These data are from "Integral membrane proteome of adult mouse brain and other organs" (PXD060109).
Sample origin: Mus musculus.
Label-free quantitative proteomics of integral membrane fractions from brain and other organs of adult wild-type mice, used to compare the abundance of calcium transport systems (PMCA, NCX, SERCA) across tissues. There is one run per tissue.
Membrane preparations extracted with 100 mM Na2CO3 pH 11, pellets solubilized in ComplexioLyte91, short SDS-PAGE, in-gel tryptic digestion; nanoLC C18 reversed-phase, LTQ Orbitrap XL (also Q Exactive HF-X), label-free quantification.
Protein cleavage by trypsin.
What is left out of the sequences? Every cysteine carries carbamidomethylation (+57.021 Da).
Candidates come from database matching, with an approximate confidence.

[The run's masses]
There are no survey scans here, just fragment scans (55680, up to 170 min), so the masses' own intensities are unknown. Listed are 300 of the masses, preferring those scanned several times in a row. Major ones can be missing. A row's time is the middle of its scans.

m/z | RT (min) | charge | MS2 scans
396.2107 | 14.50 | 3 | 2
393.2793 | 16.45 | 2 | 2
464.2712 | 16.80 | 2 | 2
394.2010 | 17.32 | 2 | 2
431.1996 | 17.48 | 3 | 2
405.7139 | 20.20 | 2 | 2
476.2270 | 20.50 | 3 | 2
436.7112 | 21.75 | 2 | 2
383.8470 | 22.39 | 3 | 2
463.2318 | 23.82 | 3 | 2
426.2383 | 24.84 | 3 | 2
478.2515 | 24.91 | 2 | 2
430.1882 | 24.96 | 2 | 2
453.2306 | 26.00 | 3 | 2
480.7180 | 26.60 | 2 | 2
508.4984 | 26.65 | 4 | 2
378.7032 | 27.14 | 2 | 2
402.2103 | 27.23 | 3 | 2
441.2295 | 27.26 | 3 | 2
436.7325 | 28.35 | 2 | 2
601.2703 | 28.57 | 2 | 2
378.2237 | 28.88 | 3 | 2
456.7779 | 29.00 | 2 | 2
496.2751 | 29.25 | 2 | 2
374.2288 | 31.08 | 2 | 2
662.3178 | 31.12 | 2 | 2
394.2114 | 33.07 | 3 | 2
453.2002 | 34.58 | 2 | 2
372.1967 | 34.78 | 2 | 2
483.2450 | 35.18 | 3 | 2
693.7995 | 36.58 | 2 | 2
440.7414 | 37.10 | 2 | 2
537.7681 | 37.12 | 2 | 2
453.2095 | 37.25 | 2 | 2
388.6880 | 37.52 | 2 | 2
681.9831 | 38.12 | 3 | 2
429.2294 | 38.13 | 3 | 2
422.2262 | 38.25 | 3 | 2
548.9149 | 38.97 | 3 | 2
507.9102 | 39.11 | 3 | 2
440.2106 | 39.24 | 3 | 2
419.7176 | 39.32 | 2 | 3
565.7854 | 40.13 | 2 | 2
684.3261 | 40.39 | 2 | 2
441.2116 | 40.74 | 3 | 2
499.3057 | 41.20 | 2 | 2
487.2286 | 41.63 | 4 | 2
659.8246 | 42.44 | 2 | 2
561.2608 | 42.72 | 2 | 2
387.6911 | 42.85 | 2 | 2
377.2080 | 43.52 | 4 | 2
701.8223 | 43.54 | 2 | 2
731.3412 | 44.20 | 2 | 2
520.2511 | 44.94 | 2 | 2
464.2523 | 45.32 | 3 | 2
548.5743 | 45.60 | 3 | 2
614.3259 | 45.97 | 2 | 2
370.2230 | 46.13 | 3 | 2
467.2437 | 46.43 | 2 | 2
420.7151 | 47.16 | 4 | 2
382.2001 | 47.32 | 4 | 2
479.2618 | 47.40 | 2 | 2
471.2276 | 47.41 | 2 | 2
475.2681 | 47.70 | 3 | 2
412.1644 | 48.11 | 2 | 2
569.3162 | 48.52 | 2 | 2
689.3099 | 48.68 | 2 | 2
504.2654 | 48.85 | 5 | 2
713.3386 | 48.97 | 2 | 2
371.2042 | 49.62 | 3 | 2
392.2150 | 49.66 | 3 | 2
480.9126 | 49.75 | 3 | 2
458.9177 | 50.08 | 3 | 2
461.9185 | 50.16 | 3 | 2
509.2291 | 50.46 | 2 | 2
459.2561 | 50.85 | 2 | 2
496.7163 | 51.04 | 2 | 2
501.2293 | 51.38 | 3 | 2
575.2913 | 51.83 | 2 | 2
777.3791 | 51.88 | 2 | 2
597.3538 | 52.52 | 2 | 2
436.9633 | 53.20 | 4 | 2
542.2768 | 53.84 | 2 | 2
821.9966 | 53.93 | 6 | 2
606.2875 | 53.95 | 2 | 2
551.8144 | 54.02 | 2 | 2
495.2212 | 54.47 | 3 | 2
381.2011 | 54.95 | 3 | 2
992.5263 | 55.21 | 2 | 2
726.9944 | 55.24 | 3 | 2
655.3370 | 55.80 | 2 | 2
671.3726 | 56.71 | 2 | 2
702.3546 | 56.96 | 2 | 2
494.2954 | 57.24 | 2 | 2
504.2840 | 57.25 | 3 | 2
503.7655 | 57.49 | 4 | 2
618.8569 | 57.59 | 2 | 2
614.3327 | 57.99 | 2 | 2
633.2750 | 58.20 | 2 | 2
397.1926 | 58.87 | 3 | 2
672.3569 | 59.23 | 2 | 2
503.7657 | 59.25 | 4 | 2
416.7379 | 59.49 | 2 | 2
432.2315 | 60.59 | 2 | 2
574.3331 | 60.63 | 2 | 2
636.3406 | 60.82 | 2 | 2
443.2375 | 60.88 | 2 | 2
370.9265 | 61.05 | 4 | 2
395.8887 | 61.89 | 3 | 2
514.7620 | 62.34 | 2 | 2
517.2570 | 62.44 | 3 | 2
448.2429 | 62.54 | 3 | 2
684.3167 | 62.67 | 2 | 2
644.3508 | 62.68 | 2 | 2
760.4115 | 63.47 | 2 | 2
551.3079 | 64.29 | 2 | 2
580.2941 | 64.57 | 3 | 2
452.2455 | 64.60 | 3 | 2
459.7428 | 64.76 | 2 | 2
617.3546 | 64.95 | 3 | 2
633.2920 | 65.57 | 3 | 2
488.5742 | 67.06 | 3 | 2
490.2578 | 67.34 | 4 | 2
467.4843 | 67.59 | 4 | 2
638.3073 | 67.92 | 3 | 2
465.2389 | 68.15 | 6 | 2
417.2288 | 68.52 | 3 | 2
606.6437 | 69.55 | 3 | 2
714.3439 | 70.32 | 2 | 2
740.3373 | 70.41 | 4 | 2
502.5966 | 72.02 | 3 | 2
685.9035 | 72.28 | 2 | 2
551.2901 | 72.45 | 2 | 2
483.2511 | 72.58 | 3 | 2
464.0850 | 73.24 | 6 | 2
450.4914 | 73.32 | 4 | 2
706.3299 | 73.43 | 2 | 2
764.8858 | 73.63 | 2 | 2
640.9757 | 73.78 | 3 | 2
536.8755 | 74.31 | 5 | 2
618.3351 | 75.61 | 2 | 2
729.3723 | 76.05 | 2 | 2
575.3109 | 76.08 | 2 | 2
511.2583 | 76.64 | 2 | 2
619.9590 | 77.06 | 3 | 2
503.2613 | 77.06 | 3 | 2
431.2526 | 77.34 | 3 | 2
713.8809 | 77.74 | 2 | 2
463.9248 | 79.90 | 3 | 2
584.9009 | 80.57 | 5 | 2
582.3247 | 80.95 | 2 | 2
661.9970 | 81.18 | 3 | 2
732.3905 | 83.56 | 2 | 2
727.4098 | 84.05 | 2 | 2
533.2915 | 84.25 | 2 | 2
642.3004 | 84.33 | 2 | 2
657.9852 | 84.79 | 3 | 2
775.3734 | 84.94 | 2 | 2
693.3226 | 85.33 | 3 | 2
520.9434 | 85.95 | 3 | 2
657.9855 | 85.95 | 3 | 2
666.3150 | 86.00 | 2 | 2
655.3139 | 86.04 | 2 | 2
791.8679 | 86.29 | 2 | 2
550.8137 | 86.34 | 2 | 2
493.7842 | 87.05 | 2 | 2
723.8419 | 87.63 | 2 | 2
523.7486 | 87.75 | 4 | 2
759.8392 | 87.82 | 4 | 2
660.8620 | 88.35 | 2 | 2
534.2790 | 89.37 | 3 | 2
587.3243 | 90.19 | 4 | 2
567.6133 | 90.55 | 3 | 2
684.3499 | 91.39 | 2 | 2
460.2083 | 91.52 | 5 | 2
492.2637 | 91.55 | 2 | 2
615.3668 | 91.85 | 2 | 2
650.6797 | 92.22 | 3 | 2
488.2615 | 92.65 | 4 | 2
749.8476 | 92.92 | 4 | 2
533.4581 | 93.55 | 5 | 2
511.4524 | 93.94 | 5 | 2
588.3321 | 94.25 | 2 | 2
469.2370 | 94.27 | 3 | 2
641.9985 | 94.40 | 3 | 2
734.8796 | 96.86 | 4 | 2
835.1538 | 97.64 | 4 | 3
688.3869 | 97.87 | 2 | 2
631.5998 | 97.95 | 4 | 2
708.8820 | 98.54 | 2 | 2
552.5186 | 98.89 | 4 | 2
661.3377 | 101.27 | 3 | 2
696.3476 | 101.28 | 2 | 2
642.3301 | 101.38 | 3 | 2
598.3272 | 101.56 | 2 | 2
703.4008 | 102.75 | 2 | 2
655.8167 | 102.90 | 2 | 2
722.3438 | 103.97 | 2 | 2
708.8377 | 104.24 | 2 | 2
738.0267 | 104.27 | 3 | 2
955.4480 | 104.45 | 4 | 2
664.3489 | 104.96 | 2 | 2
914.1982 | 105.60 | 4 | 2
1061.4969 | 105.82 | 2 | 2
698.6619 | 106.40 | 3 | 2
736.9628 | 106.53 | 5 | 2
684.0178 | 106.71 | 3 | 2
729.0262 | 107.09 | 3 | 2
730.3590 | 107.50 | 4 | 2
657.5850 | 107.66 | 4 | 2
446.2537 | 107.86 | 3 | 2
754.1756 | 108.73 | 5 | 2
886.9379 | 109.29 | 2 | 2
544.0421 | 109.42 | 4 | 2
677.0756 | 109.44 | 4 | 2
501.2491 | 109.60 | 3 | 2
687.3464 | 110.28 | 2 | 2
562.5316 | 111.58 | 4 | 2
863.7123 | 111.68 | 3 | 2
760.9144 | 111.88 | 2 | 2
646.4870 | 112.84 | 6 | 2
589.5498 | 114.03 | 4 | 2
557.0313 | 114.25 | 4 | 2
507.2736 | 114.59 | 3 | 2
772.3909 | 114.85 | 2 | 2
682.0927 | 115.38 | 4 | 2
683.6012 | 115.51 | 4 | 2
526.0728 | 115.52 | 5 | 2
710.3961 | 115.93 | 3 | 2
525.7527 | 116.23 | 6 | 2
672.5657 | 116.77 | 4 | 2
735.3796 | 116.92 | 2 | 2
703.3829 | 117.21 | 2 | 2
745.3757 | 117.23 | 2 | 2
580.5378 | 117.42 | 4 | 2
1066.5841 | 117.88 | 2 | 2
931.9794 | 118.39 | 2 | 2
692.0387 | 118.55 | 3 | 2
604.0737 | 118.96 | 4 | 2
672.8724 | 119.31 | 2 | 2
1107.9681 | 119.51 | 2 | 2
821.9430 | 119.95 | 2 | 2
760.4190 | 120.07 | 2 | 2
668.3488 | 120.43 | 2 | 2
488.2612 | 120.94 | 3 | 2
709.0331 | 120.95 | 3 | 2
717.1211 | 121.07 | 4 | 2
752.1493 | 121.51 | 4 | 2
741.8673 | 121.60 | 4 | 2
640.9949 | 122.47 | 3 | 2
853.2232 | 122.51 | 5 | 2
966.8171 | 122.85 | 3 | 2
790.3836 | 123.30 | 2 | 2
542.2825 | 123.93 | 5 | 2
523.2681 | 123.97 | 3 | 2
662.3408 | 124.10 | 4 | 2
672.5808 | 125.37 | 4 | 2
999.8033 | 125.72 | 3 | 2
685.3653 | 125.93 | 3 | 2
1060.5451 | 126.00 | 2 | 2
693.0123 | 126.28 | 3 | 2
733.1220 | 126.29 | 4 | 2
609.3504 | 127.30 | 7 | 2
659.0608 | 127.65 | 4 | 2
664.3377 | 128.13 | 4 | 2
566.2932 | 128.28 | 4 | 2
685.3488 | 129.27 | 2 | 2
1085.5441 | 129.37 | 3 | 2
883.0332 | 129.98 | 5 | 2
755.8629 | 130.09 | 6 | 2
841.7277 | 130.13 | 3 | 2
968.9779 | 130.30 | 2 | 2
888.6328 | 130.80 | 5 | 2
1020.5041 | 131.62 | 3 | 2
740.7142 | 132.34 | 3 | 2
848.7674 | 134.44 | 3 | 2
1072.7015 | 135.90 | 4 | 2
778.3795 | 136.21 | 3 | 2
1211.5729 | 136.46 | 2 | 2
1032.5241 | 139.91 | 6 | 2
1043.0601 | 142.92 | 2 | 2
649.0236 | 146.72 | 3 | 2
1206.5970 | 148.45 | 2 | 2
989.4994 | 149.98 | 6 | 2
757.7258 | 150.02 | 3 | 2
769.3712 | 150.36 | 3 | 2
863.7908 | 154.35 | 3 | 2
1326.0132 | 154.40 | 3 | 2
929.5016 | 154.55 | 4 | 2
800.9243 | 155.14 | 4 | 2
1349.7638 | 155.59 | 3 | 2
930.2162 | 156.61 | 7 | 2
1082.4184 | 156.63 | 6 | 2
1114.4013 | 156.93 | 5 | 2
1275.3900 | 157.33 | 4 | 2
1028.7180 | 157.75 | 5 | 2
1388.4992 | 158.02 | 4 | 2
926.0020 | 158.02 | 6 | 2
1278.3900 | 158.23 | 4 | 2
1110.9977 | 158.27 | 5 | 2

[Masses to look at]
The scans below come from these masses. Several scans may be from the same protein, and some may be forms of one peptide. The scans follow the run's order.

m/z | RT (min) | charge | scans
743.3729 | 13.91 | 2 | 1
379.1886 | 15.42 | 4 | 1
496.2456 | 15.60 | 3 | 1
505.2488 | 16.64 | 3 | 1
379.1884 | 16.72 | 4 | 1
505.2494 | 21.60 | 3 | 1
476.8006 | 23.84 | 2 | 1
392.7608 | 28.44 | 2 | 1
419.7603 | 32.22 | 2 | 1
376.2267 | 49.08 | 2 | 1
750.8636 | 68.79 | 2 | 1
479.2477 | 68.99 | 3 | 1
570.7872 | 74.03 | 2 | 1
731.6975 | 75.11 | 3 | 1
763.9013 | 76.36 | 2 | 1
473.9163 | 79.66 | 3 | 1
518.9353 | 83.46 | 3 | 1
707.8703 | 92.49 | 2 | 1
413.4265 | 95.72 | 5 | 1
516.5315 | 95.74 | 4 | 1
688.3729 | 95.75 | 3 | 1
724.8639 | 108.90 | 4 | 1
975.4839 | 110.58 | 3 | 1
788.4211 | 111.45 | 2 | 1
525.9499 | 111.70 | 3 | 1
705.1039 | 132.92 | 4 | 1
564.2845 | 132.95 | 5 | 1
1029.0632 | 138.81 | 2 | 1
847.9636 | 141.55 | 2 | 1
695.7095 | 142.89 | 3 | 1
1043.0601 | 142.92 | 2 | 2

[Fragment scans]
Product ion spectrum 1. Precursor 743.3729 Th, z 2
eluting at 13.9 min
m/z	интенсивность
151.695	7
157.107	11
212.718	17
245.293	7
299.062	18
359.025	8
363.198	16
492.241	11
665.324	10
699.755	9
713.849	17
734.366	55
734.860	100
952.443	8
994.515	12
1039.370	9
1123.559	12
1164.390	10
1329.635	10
Ion assignments: 157.107 y1-H2O; 363.198 y3; 492.241 y4; 665.324 y13 2+; 734.366 p-H2O 2+; 734.860 p-NH3 2+; 994.515 b10; 1123.559 b11; 1329.635 y13
Candidate peptides:
  RPGGSQGKPEETSR [60%]

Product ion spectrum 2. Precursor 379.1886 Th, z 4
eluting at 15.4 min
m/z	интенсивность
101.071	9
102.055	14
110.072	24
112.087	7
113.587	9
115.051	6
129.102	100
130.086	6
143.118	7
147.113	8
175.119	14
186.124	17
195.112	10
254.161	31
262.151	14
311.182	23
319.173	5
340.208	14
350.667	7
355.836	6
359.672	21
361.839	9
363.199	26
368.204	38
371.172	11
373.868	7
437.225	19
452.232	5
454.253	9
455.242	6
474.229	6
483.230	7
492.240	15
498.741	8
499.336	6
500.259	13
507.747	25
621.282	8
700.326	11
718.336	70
Ion assignments: 101.071 Imm-Q; 102.055 Imm-E; 112.087 Imm-R-NH3; 115.051 GG internal; 175.119 y1; 186.124 GK internal; 254.161 b2; 262.151 y2; 311.182 b3; 340.208 a4; 350.667 y6-H2O 2+; 359.672 y6 2+; 363.199 y3; 368.204 b4; 452.232 y8 2+; 474.229 y4-H2O; 483.230 b5; 492.240 y4; 507.747 y9-NH3 2+; 621.282 y5; 700.326 y6-H2O; 718.336 y6
Candidate peptides:
  RPGGS[+27.9949]QGKPEETSR [80%]

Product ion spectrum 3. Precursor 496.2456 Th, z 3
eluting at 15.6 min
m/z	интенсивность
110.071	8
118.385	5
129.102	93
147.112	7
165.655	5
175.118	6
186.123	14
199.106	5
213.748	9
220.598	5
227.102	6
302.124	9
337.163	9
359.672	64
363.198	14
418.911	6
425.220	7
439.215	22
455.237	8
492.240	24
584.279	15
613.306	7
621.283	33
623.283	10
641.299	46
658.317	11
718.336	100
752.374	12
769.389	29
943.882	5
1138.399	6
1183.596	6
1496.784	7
Ion assignments: 175.118 y1; 186.123 GK internal; 199.106 PE-CO internal; 227.102 PE internal; 359.672 y6 2+; 363.198 y3; 455.237 b5; 492.240 y4; 584.279 b6; 613.306 a7; 621.283 y5; 623.283 b7-H2O; 641.299 b7; 718.336 y6; 752.374 b8-NH3; 769.389 b8
Candidate peptides:
  RPGGSQ[+0.9840]GKPEETSR [98%]

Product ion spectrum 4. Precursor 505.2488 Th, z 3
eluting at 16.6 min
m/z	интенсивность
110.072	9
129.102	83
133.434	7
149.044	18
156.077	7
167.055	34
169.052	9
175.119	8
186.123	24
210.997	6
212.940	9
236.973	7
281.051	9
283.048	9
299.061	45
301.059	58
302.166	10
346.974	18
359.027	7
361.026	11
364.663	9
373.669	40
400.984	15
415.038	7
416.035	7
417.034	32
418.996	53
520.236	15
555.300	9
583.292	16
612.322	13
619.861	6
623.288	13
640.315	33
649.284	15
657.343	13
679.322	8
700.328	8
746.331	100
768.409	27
Ion assignments: 175.119 y1; 364.663 y6-H2O 2+; 373.669 y6 2+; 520.236 y4; 555.300 a6; 583.292 b6; 612.322 a7; 623.288 b7-NH3; 640.315 b7; 649.284 y5; 679.322 y13 2+; 746.331 y6; 768.409 b8
Candidate peptides:
  RPGGSQGKPEETS[+27.9949]R [55%]
  RPGGSQGKPEET[+27.9949]SR [30%]

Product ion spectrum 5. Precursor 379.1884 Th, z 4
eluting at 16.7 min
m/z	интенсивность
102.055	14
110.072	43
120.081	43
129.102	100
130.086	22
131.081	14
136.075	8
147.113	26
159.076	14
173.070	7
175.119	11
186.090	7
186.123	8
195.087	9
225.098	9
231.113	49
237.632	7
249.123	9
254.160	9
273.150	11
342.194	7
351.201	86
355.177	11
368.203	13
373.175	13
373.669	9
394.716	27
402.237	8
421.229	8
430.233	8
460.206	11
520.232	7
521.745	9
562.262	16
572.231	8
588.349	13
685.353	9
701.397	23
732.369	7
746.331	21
Ion assignments: 102.055 Imm-E; 175.119 y1; 254.160 b2; 368.203 b4; 373.669 y6 2+; 520.232 y4; 521.745 y9-NH3 2+; 746.331 y6
Candidate peptides:
  RPGGSQGKPEETS[+27.9949]R [25%]
  RPGGSQGKPEET[+27.9949]SR [15%]

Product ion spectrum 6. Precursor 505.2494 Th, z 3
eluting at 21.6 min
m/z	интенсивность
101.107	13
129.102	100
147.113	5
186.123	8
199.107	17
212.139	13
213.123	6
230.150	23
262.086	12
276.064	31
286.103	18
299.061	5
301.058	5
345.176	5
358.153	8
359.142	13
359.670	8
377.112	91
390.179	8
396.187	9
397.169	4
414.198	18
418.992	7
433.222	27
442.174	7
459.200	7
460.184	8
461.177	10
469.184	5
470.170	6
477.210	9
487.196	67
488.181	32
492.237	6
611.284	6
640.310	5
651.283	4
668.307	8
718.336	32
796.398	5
Ion assignments: 101.107 Imm-K; 359.670 y6 2+; 492.237 y4; 611.284 b6; 640.310 a7; 651.283 b7-NH3; 668.307 b7; 718.336 y6; 796.398 b8
Candidate peptides:
  RPGGS[+27.9949]QGKPEETSR [30%]
  [+27.9949]-RPGGSQGKPEETSR [5%]

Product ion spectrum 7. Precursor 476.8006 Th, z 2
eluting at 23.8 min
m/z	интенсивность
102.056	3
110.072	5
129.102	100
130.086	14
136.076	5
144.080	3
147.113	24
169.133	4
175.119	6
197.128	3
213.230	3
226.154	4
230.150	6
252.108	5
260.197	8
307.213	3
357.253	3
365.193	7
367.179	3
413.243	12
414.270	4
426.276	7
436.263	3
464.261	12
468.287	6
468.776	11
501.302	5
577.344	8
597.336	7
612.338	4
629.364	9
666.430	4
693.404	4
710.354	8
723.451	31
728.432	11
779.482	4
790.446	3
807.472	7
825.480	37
Ion assignments: 110.072 Imm-H; 129.102 y1-H2O; 130.086 y1-NH3; 147.113 y1; 230.150 b2; 252.108 GGH internal; 260.197 y2; 365.193 GGHL internal; 426.276 y8 2+; 468.287 p-NH3 2+; 666.430 y6; 693.404 b7; 723.451 y7
Candidate peptides:
  TKGGHLVLK [99%]

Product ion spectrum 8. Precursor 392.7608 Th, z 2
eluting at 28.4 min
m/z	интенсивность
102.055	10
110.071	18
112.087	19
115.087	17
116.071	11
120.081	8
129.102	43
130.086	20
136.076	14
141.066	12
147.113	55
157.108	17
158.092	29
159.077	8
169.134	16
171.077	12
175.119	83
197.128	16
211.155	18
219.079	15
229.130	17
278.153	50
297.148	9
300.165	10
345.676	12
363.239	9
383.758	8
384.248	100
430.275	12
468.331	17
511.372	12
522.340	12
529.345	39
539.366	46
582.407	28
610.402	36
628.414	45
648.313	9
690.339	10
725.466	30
Ion assignments: 112.087 Imm-R-NH3; 157.108 y1-H2O; 158.092 y1-NH3; 175.119 y1; 229.130 y2-NH3; 300.165 y3-NH3; 383.758 p-H2O 2+; 384.248 p-NH3 2+; 430.275 y4; 468.331 b4; 511.372 a5; 522.340 b5-NH3; 529.345 y5; 539.366 b5; 582.407 a6; 610.402 b6; 628.414 y6
Candidate peptides:
  RVVLAAR [98%]

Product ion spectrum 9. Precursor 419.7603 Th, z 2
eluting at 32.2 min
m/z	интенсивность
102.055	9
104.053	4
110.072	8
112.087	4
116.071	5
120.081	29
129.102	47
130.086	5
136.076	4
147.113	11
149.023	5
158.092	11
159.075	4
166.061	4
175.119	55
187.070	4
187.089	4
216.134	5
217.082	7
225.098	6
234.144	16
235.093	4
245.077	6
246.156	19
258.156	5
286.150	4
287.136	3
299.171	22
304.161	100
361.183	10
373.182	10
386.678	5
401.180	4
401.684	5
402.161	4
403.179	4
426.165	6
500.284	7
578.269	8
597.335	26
Ion assignments: 102.055 Imm-E; 112.087 Imm-R-NH3; 158.092 y1-NH3; 175.119 y1; 286.150 y2-H2O; 287.136 y2-NH3; 299.171 y5 2+; 304.161 y2; 500.284 y4; 597.335 y5
Candidate peptides:
  KLPPVER [95%]

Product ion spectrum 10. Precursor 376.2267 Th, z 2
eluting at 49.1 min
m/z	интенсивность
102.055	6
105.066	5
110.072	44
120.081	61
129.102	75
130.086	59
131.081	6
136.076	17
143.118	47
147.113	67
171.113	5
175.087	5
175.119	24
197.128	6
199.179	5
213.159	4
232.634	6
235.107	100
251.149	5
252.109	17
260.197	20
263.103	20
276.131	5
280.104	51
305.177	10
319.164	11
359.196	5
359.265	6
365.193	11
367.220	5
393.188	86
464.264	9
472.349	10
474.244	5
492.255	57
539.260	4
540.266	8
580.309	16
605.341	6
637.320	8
Relative to scan 7, this peptide measures about 201.15 Da lighter. Recurring here: that scan's y1 and y2. Moved by the same mass: that scan's b7 to 492.255 (b5 here).
Ion assignments: 110.072 Imm-H; 129.102 y1-H2O; 130.086 y1-NH3; 147.113 y1; 213.159 LV internal; 251.149 HL internal; 252.109 a3; 260.197 y2; 280.104 b3; 359.265 y3; 365.193 a4; 367.220 p-H2O 2+; 393.188 b4; 464.264 a5; 472.349 y4; 474.244 b5-H2O; 492.255 b5; 605.341 b6
Candidate peptides:
  [+27.9949]-GGHLVLK [80%]

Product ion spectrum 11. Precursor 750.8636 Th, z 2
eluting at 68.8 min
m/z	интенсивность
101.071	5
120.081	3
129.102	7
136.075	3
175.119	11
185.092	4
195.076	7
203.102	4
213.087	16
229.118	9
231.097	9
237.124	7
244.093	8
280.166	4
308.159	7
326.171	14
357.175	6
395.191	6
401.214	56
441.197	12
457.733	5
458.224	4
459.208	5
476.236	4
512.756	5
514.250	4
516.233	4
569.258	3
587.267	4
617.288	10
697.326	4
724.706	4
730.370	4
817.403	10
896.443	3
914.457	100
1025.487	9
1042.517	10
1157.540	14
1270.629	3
Ion assignments: 101.071 Imm-Q; 175.119 y1; 185.092 PS internal; 203.102 a2; 213.087 b2-H2O; 229.118 LD internal; 231.097 b2; 244.093 DQ internal; 326.171 b3-H2O; 357.175 y6-NH3 2+; 401.214 y3; 441.197 b4-H2O; 457.733 y8 2+; 458.224 TLDQ internal; 459.208 b4; 512.756 y9-H2O 2+; 514.250 PSLTD internal; 569.258 b5-H2O; 587.267 b5; 617.288 y5; 730.370 y6; 817.403 y7; 896.443 y8-H2O; 914.457 y8; 1025.487 y9-NH3; 1042.517 y9; 1157.540 y10; 1270.629 y11
Candidate peptides:
  ETLDQPSLTDPER [99%]

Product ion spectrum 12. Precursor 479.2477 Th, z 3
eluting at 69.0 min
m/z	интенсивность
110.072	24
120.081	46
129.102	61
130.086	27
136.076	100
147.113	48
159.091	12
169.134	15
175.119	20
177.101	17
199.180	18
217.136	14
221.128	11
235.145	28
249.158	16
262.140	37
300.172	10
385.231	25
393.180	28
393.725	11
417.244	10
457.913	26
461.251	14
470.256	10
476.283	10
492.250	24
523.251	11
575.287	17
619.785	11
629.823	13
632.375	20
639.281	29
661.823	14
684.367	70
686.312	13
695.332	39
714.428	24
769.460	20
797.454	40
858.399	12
Ion assignments: 129.102 y1-H2O; 130.086 y1-NH3; 147.113 y1; 199.180 a2; 262.140 y2; 393.180 y3; 457.913 p-CH4SO 3+; 492.250 y4; 575.287 y5-CH4SO; 629.823 y11-CH4SO 2+; 639.281 y5; 661.823 y11 2+; 684.367 b6; 769.460 a7; 797.454 b7
Candidate peptides:
  LIRDEGLM[+15.9949]VMDK [99%]

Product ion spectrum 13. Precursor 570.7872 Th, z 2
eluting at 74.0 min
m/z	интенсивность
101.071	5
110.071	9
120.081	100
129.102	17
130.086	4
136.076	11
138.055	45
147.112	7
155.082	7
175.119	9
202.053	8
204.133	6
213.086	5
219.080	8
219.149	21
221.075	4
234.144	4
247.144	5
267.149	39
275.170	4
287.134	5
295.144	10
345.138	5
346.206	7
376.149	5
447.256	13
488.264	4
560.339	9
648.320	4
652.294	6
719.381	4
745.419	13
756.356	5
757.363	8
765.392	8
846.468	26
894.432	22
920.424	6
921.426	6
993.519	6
Ion assignments: 120.081 Imm-F; 136.076 Imm-Y; 175.119 y1; 219.149 a2; 247.144 b2; 652.294 y5; 765.392 y6; 894.432 y7
Candidate peptides:
  FVELNEAYR [99%]
Probably co-isolated: FFTGQITAAGK [z=2] - 147.112 y1; 204.133 y2; 275.170 y3; 295.144 b2; 346.206 y4; 447.256 y5; 560.339 y6; 745.419 y8; 846.468 y9

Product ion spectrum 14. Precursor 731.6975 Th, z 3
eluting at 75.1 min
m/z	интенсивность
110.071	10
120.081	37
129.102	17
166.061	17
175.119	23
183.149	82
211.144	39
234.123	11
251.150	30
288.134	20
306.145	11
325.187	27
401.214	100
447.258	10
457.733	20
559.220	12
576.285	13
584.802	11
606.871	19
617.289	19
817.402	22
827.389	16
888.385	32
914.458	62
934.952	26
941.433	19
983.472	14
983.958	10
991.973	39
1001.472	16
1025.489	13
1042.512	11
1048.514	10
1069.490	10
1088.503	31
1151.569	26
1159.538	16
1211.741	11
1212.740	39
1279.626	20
Relative to scan 11, the neutral mass is about 692.36 Da heavier. Recurring here: scan 11's y1, y3, y5, y7, y8, y8 2+ and y9. Shifted by that mass: scan 11's b4 to 1151.569 (b10 here), b5 to 1279.626 (b11 here).
Ion assignments: 175.119 y1; 183.149 a2; 211.144 b2; 325.187 b3; 401.214 y3; 457.733 y8 2+; 576.285 b10 2+; 617.289 y5; 817.402 y7; 914.458 y8; 934.952 y16 2+; 991.973 y17 2+; 1001.472 b18-NH3 2+; 1025.489 y9-NH3; 1042.512 y9; 1048.514 y18 2+; 1151.569 b10; 1279.626 b11
Candidate peptides:
  PINPDRETLDQPSLTDPER [99%]

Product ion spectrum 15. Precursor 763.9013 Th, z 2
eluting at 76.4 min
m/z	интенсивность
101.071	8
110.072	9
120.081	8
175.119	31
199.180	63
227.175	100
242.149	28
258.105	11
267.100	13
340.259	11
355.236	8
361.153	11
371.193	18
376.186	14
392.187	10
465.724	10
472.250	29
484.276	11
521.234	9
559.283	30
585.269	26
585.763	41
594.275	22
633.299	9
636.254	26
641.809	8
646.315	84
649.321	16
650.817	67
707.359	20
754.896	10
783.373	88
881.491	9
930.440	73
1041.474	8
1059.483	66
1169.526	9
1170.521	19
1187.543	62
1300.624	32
Ion assignments: 101.071 Imm-Q; 110.072 Imm-H; 120.081 Imm-F; 175.119 y1; 199.180 a2; 227.175 b2; 242.149 IQ internal; 340.259 b3; 355.236 LIQ internal; 371.193 IQE internal; 392.187 y7 2+; 465.724 y8 2+; 472.250 y4; 484.276 LIQE internal; 559.283 y5; 585.269 y10-H2O 2+; 585.763 y10-NH3 2+; 594.275 y10 2+; 641.809 y11-H2O 2+; 646.315 y6; 650.817 y11 2+; 707.359 y12 2+; 754.896 p-H2O 2+; 783.373 y7; 881.491 b7; 930.440 y8; 1041.474 y9-H2O; 1059.483 y9; 1169.526 y10-H2O; 1170.521 y10-NH3; 1187.543 y10; 1300.624 y11
Candidate peptides:
  LLIQEFHSSPAER [99%]

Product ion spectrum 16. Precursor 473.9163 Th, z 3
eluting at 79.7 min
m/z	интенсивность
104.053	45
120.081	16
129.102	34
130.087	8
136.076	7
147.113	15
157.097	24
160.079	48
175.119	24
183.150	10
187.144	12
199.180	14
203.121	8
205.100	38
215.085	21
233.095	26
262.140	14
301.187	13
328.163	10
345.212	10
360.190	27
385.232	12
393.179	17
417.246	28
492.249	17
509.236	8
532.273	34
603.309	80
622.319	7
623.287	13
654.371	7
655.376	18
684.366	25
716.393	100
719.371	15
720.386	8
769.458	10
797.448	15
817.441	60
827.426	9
Compared with scan 12, the neutral mass is about 15.99 Da lighter. Shared peaks include scan 12's b6, b7, y1, y2, y3 and y4. Shifted by that mass: scan 12's y5 to 623.287.
Ion assignments: 104.053 Imm-M; 129.102 y1-H2O; 130.087 y1-NH3; 147.113 y1; 199.180 a2; 262.140 y2; 393.179 y3; 492.249 y4; 623.287 y5; 684.366 b6; 769.458 a7; 797.448 b7
Candidate peptides:
  LIRDEGLMVMDK [99%]

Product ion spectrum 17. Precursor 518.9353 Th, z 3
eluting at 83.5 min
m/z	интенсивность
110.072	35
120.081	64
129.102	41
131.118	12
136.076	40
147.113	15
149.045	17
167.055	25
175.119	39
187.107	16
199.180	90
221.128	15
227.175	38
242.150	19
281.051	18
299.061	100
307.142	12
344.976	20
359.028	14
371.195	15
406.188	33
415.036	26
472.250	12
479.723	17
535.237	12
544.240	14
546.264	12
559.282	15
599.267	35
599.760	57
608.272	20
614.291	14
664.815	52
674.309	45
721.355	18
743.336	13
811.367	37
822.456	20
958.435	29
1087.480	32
Relative to scan 15, this peptide measures about 28.00 Da heavier. The peaks in common include that scan's b2, y1, y4 and y5. Moved by the same mass, divided by the ion's charge: scan 15's y6 to 674.309, y7 to 811.367, y7 2+ to 406.188, y8 to 958.435, y8 2+ to 479.723.
Ion assignments: 110.072 Imm-H; 120.081 Imm-F; 175.119 y1; 199.180 a2; 227.175 b2; 242.150 IQ internal; 371.195 IQE internal; 406.188 y7 2+; 472.250 y4; 479.723 y8 2+; 535.237 y9-H2O 2+; 544.240 y9 2+; 559.282 y5; 599.267 y10-H2O 2+; 599.760 y10-NH3 2+; 608.272 y10 2+; 664.815 y11 2+; 674.309 y6; 721.355 y12 2+; 811.367 y7; 958.435 y8; 1087.480 y9
Candidate peptides:
  LLIQEFHS[+27.9949]SPAER [85%]

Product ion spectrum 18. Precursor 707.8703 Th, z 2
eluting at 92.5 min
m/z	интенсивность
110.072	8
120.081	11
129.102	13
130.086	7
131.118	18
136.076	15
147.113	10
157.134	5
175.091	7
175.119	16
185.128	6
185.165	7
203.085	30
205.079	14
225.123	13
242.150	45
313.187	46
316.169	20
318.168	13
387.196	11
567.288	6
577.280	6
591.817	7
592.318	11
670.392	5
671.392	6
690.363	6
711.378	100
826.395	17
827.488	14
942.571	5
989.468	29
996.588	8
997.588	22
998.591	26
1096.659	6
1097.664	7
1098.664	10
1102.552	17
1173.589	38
Ion assignments: 136.076 Imm-Y; 157.134 AL-CO internal; 175.119 y1; 185.128 AL internal; 225.123 b2-NH3; 242.150 b2; 313.187 b3; 387.196 y3; 711.378 y6; 989.468 y8; 1102.552 y9; 1173.589 y10
Candidate peptides:
  LQALYDPINPDR [50%]
  IQALYDPINPDR [50%]

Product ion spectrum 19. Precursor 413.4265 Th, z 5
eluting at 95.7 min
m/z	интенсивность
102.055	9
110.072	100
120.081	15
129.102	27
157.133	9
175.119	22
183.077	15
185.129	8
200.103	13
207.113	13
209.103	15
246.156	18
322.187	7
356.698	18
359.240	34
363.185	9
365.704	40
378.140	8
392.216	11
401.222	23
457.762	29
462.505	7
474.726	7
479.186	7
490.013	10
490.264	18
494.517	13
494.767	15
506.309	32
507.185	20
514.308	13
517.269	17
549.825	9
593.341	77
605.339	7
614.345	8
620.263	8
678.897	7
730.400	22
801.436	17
Ion assignments: 102.055 Imm-E; 110.072 Imm-H; 120.081 Imm-F; 157.133 AL-CO internal; 175.119 y1; 183.077 b2-NH3; 185.129 AL internal; 200.103 b2; 209.103 AH internal; 246.156 y2; 322.187 LAH internal; 356.698 y6-H2O 2+; 359.240 y3; 365.704 y6 2+; 392.216 y7-H2O 2+; 401.222 y7 2+; 457.762 y8 2+; 474.726 b8-NH3 2+; 506.309 y4; 514.308 y9 2+; 549.825 y10 2+; 593.341 y5; 605.339 y11-H2O 2+; 614.345 y11 2+; 730.400 y6; 801.436 y7
Candidate peptides:
  AQEEHIKEALLAHSFLAR [99%]

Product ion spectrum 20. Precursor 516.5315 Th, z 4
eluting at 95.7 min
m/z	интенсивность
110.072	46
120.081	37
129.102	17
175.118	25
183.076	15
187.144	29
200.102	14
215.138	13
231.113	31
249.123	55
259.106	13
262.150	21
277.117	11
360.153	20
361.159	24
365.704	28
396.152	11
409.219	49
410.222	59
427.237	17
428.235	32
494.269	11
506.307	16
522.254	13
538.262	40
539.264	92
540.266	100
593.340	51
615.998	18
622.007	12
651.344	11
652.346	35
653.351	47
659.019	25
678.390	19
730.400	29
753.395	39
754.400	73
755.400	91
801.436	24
The same neutral mass as scan 19, at another charge and at about the same time. Shared peaks include scan 19's b2, y1, y4, y5, y6, y6 2+ and y7.
Ion assignments: 110.072 Imm-H; 120.081 Imm-F; 175.118 y1; 183.076 b2-NH3; 200.102 b2; 365.704 y6 2+; 396.152 EEH internal; 409.219 LAHS internal; 506.307 y4; 593.340 y5; 622.007 y16 3+; 678.390 y12 2+; 730.400 y6; 801.436 y7
Candidate peptides:
  AQEEHIKEALLAHSFLAR [90%]

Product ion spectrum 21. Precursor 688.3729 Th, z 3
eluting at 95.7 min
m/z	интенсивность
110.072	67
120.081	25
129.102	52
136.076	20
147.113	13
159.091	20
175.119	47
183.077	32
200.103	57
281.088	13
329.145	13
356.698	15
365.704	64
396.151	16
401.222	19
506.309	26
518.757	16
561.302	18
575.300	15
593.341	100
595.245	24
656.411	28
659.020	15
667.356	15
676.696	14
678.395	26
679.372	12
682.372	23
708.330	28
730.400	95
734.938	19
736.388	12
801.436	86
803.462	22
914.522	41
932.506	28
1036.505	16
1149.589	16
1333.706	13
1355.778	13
Same neutral mass as scan 20, at another charge and at about the same time. Recurring here: that scan's b2, y1, y4, y5, y6, y6 2+, y7 and y12 2+.
Ion assignments: 110.072 Imm-H; 120.081 Imm-F; 175.119 y1; 183.077 b2-NH3; 200.103 b2; 329.145 b3; 356.698 y6-H2O 2+; 365.704 y6 2+; 396.151 EEH internal; 401.222 y7 2+; 506.309 y4; 518.757 b9 2+; 575.300 b10 2+; 593.341 y5; 595.245 b5; 667.356 b12 2+; 678.395 y12 2+; 682.372 p-H2O 3+; 708.330 b6; 730.400 y6; 734.938 y13 2+; 801.436 y7; 803.462 y14 2+; 914.522 y8; 932.506 y16 2+; 1036.505 b9; 1149.589 b10; 1333.706 b12; 1355.778 y12
Candidate peptides:
  AQEEHIKEALLAHSFLAR [99%]

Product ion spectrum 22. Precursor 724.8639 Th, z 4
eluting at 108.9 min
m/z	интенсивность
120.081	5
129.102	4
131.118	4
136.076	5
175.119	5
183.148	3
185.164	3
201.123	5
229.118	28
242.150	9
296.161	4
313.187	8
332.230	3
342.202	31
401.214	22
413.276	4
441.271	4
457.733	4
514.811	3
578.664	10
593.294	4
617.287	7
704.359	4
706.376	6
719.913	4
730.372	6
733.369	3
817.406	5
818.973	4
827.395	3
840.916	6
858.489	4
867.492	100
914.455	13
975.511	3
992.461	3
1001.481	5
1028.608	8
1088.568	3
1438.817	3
Ion assignments: 136.076 Imm-Y; 175.119 y1; 242.150 b2; 296.161 b3-NH3; 313.187 b3; 401.214 y3; 457.733 y8 2+; 617.287 y5; 704.359 b6; 730.372 y6; 817.406 y7; 914.455 y8
Candidate peptides:
  LQALYDPINPDRETLDQPSLTDPER [45%]
  IQALYDPINPDRETLDQPSLTDPER [45%]

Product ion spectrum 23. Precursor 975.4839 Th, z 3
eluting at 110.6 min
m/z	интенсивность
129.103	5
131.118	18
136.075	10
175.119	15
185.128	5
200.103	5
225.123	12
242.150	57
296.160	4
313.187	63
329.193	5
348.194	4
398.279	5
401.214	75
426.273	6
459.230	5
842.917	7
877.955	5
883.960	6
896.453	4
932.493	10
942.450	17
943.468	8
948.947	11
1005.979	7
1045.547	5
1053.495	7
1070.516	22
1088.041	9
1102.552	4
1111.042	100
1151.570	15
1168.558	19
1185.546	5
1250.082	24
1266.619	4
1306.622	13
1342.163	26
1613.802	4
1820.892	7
Ion assignments: 136.075 Imm-Y; 175.119 y1; 185.128 AL internal; 200.103 QA internal; 225.123 b2-NH3; 242.150 b2; 296.160 b3-NH3; 313.187 b3; 348.194 ALY internal; 398.279 a4; 401.214 y3; 426.273 b4; 842.917 y14 2+; 942.450 y8; 948.947 y16 2+; 1005.979 y17 2+; 1053.495 y9-NH3; 1070.516 y9; 1111.042 y19 2+; 1168.558 y20 2+; 1185.546 y10; 1250.082 y21 2+; 1306.622 y22 2+; 1342.163 y23 2+
Candidate peptides:
  LQALYDPINPDRETLDQPS[+27.9949]LTDPER [45%]
  LQALYDPINPDRETLDQPSLT[+27.9949]DPER [25%]
  IQALYDPINPDRETLDQPS[+27.9949]LTDPER [20%]

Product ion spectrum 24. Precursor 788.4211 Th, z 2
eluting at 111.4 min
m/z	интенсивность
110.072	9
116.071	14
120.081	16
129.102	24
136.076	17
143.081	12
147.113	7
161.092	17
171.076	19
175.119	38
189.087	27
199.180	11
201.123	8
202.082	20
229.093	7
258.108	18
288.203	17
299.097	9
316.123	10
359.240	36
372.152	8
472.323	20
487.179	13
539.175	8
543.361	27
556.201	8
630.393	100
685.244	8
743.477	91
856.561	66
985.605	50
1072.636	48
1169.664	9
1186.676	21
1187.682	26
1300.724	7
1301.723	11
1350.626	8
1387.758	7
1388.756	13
Ion assignments: 161.092 a2; 171.076 b2-H2O; 175.119 y1; 189.087 b2; 201.123 LS internal; 202.082 SN internal; 229.093 NN internal; 258.108 b3-H2O; 288.203 y2; 316.123 SNN internal; 359.240 y3; 372.152 b4-H2O; 472.323 y4; 487.179 b5-NH3; 543.361 y5; 630.393 y6; 743.477 y7; 856.561 y8; 985.605 y9; 1072.636 y10; 1186.676 y11; 1187.682 y11 13C; 1300.724 y12; 1301.723 y12 13C; 1387.758 y13
Candidate peptides:
  STSNNSELLSALALR [99%]

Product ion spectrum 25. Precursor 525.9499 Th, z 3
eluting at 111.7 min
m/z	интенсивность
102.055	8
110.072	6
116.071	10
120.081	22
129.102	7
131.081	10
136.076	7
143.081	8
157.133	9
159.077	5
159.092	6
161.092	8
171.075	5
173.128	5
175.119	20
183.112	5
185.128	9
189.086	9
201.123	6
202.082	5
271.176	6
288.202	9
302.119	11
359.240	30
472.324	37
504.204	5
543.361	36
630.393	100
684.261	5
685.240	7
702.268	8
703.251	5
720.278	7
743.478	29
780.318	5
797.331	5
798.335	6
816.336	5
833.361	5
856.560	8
Same neutral mass as scan 24, in a different charge state and at about the same time. Shared peaks include that scan's y1, y2, y3, y4, y5, y6, y7 and y8.
Ion assignments: 102.055 Imm-E; 131.081 SA-CO internal; 157.133 AL-CO internal; 159.077 SA internal; 161.092 a2; 171.075 b2-H2O; 173.128 LS-CO internal; 175.119 y1; 183.112 LS-H2O internal; 185.128 AL internal; 189.086 b2; 201.123 LS internal; 202.082 SN internal; 271.176 y2-NH3; 288.202 y2; 359.240 y3; 472.324 y4; 504.204 b5; 543.361 y5; 630.393 y6; 702.268 b7-H2O; 703.251 b7-NH3; 720.278 b7; 743.478 y7; 816.336 b8-NH3; 833.361 b8; 856.560 y8
Candidate peptides:
  STSNNSELLSALALR [99%]

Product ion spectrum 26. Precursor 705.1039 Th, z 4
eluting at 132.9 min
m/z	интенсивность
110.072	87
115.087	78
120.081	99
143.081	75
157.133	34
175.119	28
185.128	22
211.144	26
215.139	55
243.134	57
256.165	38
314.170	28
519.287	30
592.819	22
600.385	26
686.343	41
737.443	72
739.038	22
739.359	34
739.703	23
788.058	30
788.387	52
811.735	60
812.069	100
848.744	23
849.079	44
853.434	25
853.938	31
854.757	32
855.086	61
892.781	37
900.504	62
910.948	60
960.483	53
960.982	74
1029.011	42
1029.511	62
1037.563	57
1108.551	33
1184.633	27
Ion assignments: 110.072 Imm-H; 115.087 a2; 120.081 Imm-F; 143.081 b2; 157.133 AL-CO internal; 175.119 y1; 185.128 AL internal; 215.139 TL internal; 243.134 LE internal; 256.165 b3; 314.170 ALE internal; 519.287 y8 2+; 592.819 y9 2+; 600.385 y5; 686.343 y16 3+; 737.443 y6; 739.038 y18 3+; 788.058 y19 3+; 788.387 y19 3+ 13C; 811.735 y20 3+; 812.069 y20 3+ 13C; 853.434 y13 2+; 853.938 y13 2+ 13C; 854.757 y21 3+; 855.086 y21 3+ 13C; 900.504 y7; 910.948 y14 2+; 960.483 y15 2+; 960.982 y15 2+ 13C; 1029.011 y16 2+; 1029.511 y16 2+ 13C; 1037.563 y8; 1184.633 y9
Candidate peptides:
  AALEAFSAHVDFCTLFHYHQLLAR [99%]

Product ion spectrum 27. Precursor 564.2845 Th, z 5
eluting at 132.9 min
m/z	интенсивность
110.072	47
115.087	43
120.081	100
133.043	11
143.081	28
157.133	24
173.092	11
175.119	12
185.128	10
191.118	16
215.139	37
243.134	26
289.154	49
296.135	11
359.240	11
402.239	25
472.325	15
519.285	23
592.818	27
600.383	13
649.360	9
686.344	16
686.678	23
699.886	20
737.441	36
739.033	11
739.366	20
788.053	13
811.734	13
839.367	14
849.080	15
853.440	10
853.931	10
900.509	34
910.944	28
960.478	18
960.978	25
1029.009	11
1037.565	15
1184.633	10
The same neutral mass as scan 26, at another charge and at about the same time. Shared peaks include that scan's y13 2+, y14 2+, y15 2+, y16 2+, y16 3+, y18 3+, y19 3+ and y20 3+.
Ion assignments: 110.072 Imm-H; 115.087 a2; 120.081 Imm-F; 133.043 Imm-C(cam); 143.081 b2; 157.133 AL-CO internal; 175.119 y1; 185.128 AL internal; 215.139 TL internal; 243.134 LE internal; 296.135 SAH internal; 359.240 y3; 472.325 y4; 519.285 y8 2+; 592.818 y9 2+; 600.383 y5; 649.360 y10 2+; 686.344 y16 3+; 686.678 y16 3+ 13C; 699.886 y11 2+; 737.441 y6; 739.033 y18 3+; 739.366 y18 3+ 13C; 788.053 y19 3+; 811.734 y20 3+; 853.440 y13 2+; 900.509 y7; 910.944 y14 2+; 960.478 y15 2+; 960.978 y15 2+ 13C; 1029.009 y16 2+; 1037.565 y8; 1184.633 y9
Candidate peptides:
  AALEAFSAHVDFCTLFHYHQLLAR [99%]

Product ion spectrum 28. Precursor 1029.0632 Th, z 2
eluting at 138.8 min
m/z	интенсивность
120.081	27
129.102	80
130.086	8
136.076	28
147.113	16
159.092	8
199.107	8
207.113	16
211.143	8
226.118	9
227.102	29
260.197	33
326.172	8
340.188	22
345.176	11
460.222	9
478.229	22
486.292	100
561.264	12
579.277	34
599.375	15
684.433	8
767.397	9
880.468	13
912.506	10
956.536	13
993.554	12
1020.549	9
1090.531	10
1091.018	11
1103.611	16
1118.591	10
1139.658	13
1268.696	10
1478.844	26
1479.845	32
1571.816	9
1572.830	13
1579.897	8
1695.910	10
Ion assignments: 120.081 Imm-F; 129.102 y1-H2O; 130.086 y1-NH3; 147.113 y1; 199.107 TP internal; 207.113 a2; 211.143 PL internal; 227.102 PE internal; 260.197 y2; 340.188 PLE internal; 345.176 KDT internal; 460.222 b4-H2O; 478.229 b4; 486.292 y4; 561.264 b5-H2O; 579.277 b5; 599.375 y5; 1020.549 p-NH3 2+; 1139.658 y10; 1478.844 y13; 1479.845 y13 13C; 1571.816 b14; 1572.830 b14 13C; 1579.897 y14
Candidate peptides:
  SFKDTPLEGLEQLLPELK [90%]

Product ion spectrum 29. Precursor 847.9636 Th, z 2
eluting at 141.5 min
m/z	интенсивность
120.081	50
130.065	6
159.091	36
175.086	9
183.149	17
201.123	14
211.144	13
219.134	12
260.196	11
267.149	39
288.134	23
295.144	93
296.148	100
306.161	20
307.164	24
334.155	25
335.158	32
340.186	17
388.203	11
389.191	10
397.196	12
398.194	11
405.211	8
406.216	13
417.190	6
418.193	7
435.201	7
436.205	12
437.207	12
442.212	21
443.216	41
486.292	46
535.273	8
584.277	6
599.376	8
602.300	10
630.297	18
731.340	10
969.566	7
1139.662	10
Compared with scan 28, this peptide measures about 362.20 Da lighter. The peaks in common include that scan's y2, y4, y5 and y10.
Ion assignments: 260.196 y2; 486.292 y4; 599.376 y5; 969.566 y8; 1139.662 y10
Candidate peptides:
  DTPLEGLEQLLPELK [90%]

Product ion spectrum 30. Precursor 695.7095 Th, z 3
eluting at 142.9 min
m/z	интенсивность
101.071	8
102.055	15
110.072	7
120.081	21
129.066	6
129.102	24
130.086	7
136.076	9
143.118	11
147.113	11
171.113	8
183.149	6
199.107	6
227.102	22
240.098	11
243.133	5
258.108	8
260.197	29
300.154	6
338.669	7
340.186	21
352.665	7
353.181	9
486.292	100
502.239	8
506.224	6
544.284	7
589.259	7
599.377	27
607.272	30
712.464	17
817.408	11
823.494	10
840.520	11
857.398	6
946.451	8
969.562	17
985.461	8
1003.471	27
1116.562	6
Against scan 28, the neutral mass is about 27.99 Da heavier. Shared peaks include scan 28's y1, y2, y4 and y5. Shifted by that mass: scan 28's b4 to 506.224, b5 to 607.272.
Ion assignments: 101.071 Imm-Q; 102.055 Imm-E; 120.081 Imm-F; 129.102 y1-H2O; 130.086 y1-NH3; 143.118 GL-CO internal; 147.113 y1; 171.113 GL internal; 199.107 TP internal; 227.102 PE internal; 240.098 EQ-H2O internal; 243.133 LE internal; 258.108 EQ internal; 260.197 y2; 300.154 LEG internal; 340.186 PLE internal; 352.665 b6 2+; 486.292 y4; 502.239 b9 2+; 506.224 b4; 589.259 b5-H2O; 599.377 y5; 607.272 b5; 712.464 y6; 817.408 b7; 823.494 y7-NH3; 840.520 y7; 946.451 b8; 969.562 y8; 985.461 b9-H2O; 1003.471 b9; 1116.562 b10
Candidate peptides:
  [+27.9949]-SFKDTPLEGLEQLLPELK [70%]
  S[+27.9949]FKDTPLEGLEQLLPELK [20%]

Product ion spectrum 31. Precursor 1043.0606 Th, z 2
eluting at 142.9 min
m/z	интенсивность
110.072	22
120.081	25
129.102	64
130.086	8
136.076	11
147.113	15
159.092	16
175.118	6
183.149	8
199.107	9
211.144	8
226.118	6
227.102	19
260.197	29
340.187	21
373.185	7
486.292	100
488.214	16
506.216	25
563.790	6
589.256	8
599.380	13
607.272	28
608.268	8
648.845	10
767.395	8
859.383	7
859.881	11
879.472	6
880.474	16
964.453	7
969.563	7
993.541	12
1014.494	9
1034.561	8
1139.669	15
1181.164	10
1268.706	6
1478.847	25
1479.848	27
Relative to scan 28, the neutral mass is about 27.99 Da heavier. Recurring here: scan 28's y1, y2, y4, y5, y10 and y13. Shifted by that mass: scan 28's b5 to 607.272.
Ion assignments: 120.081 Imm-F; 129.102 y1-H2O; 130.086 y1-NH3; 147.113 y1; 183.149 PL-CO internal; 199.107 TP internal; 211.144 PL internal; 227.102 PE internal; 260.197 y2; 340.187 PLE internal; 373.185 b3-H2O; 486.292 y4; 488.214 b4-H2O; 589.256 b5-H2O; 599.380 y5; 607.272 b5; 969.563 y8; 1139.669 y10; 1268.706 y11; 1478.847 y13; 1479.848 y13 13C
Candidate peptides:
  [+27.9949]-SFKDTPLEGLEQLLPELK [75%]
  S[+27.9949]FKDTPLEGLEQLLPELK [10%]

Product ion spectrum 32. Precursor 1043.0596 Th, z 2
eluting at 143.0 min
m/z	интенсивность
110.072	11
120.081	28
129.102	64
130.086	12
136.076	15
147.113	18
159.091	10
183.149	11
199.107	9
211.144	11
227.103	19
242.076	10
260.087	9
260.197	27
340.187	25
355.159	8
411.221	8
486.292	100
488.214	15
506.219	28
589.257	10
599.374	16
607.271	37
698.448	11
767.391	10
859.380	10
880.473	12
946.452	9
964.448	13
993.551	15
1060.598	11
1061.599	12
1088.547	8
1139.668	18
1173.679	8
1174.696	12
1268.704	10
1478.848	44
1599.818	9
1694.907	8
Relative to scan 28, this peptide measures about 27.99 Da heavier. Recurring here: that scan's y1, y2, y4, y5, y10 and y13. Shifted by that mass: that scan's b4 to 506.219, b5 to 607.271, b14 to 1599.818.
Ion assignments: 120.081 Imm-F; 129.102 y1-H2O; 130.086 y1-NH3; 147.113 y1; 183.149 PL-CO internal; 199.107 TP internal; 211.144 PL internal; 227.103 PE internal; 260.197 y2; 340.187 PLE internal; 486.292 y4; 488.214 b4-H2O; 506.219 b4; 589.257 b5-H2O; 599.374 y5; 607.271 b5; 946.452 b8; 1139.668 y10; 1268.704 y11; 1478.848 y13; 1599.818 b14; 1694.907 y15
Candidate peptides:
  [+27.9949]-SFKDTPLEGLEQLLPELK [75%]
  S[+27.9949]FKDTPLEGLEQLLPELK [15%]

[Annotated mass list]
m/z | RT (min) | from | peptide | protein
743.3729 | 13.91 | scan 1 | RPGGSQGKPEETSR (uncertain) | Tmem143, if the peptide is right
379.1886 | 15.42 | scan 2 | RPGGS[+27.9949]QGKPEETSR (uncertain) | Tmem143, if the peptide is right
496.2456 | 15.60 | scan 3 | RPGGSQ[+0.9840]GKPEETSR | Tmem143
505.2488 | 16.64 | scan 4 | RPGGSQGKPEETS[+27.9949]R (site uncertain) | Tmem143
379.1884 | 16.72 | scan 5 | RPGGSQGKPEETS[+27.9949]R (only a guess) | Tmem143, if the peptide is right
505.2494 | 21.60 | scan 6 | RPGGS[+27.9949]QGKPEETSR (only a guess) | Tmem143, if the peptide is right
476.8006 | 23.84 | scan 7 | TKGGHLVLK | Tmem143
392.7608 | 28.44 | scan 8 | RVVLAAR | Tmem143
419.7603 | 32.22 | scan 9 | KLPPVER | Tmem143
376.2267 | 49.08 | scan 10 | [+27.9949]-GGHLVLK (uncertain) | Tmem143, if the peptide is right
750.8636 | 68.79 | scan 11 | ETLDQPSLTDPER | Tmem143
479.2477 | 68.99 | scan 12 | LIRDEGLM[+15.9949]VMDK | Asph
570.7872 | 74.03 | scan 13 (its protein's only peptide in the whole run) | FVELNEAYR | Dnajc4 (rests on one peptide)
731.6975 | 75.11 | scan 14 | PINPDRETLDQPSLTDPER | Tmem143
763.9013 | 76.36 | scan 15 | LLIQEFHSSPAER | Tmem143
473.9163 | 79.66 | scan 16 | LIRDEGLMVMDK | Asph
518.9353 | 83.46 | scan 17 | LLIQEFHS[+27.9949]SPAER | Tmem143
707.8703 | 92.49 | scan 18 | LQALYDPINPDR (I or L uncertain) | Tmem143
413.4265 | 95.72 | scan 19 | AQEEHIKEALLAHSFLAR | Tmem143
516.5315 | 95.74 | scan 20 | AQEEHIKEALLAHSFLAR | Tmem143
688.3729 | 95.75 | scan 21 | AQEEHIKEALLAHSFLAR | Tmem143
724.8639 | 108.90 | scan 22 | LQALYDPINPDRETLDQPSLTDPER (I or L uncertain) | Tmem143
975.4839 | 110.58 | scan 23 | LQALYDPINPDRETLDQPS[+27.9949]LTDPER (site uncertain) | Tmem143
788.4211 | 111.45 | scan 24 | STSNNSELLSALALR | Tmem143
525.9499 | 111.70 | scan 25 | STSNNSELLSALALR | Tmem143
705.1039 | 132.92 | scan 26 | AALEAFSAHVDFCTLFHYHQLLAR | Tmem143
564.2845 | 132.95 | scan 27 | AALEAFSAHVDFCTLFHYHQLLAR | Tmem143
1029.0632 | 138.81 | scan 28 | SFKDTPLEGLEQLLPELK | Tmem143
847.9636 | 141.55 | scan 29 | DTPLEGLEQLLPELK | Tmem143
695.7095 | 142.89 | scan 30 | [+27.9949]-SFKDTPLEGLEQLLPELK (site uncertain) | Tmem143
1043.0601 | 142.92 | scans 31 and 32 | [+27.9949]-SFKDTPLEGLEQLLPELK (site uncertain) | Tmem143

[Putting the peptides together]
- Scans 3, 4, 7, 8, 9, 11, 14, 15, 17, 18, 19, 20, 21, 22, 23, 24, 25, 26, 27, 28, 29, 30, 31 and 32: 14 peptides of Transmembrane protein 143 (Tmem143, Q8VD26). These scans cover residues 82-143, 223-229, 234-267 and 343-389 of its 458 residues. Scans 1, 2, 5, 6 and 10 may belong here too.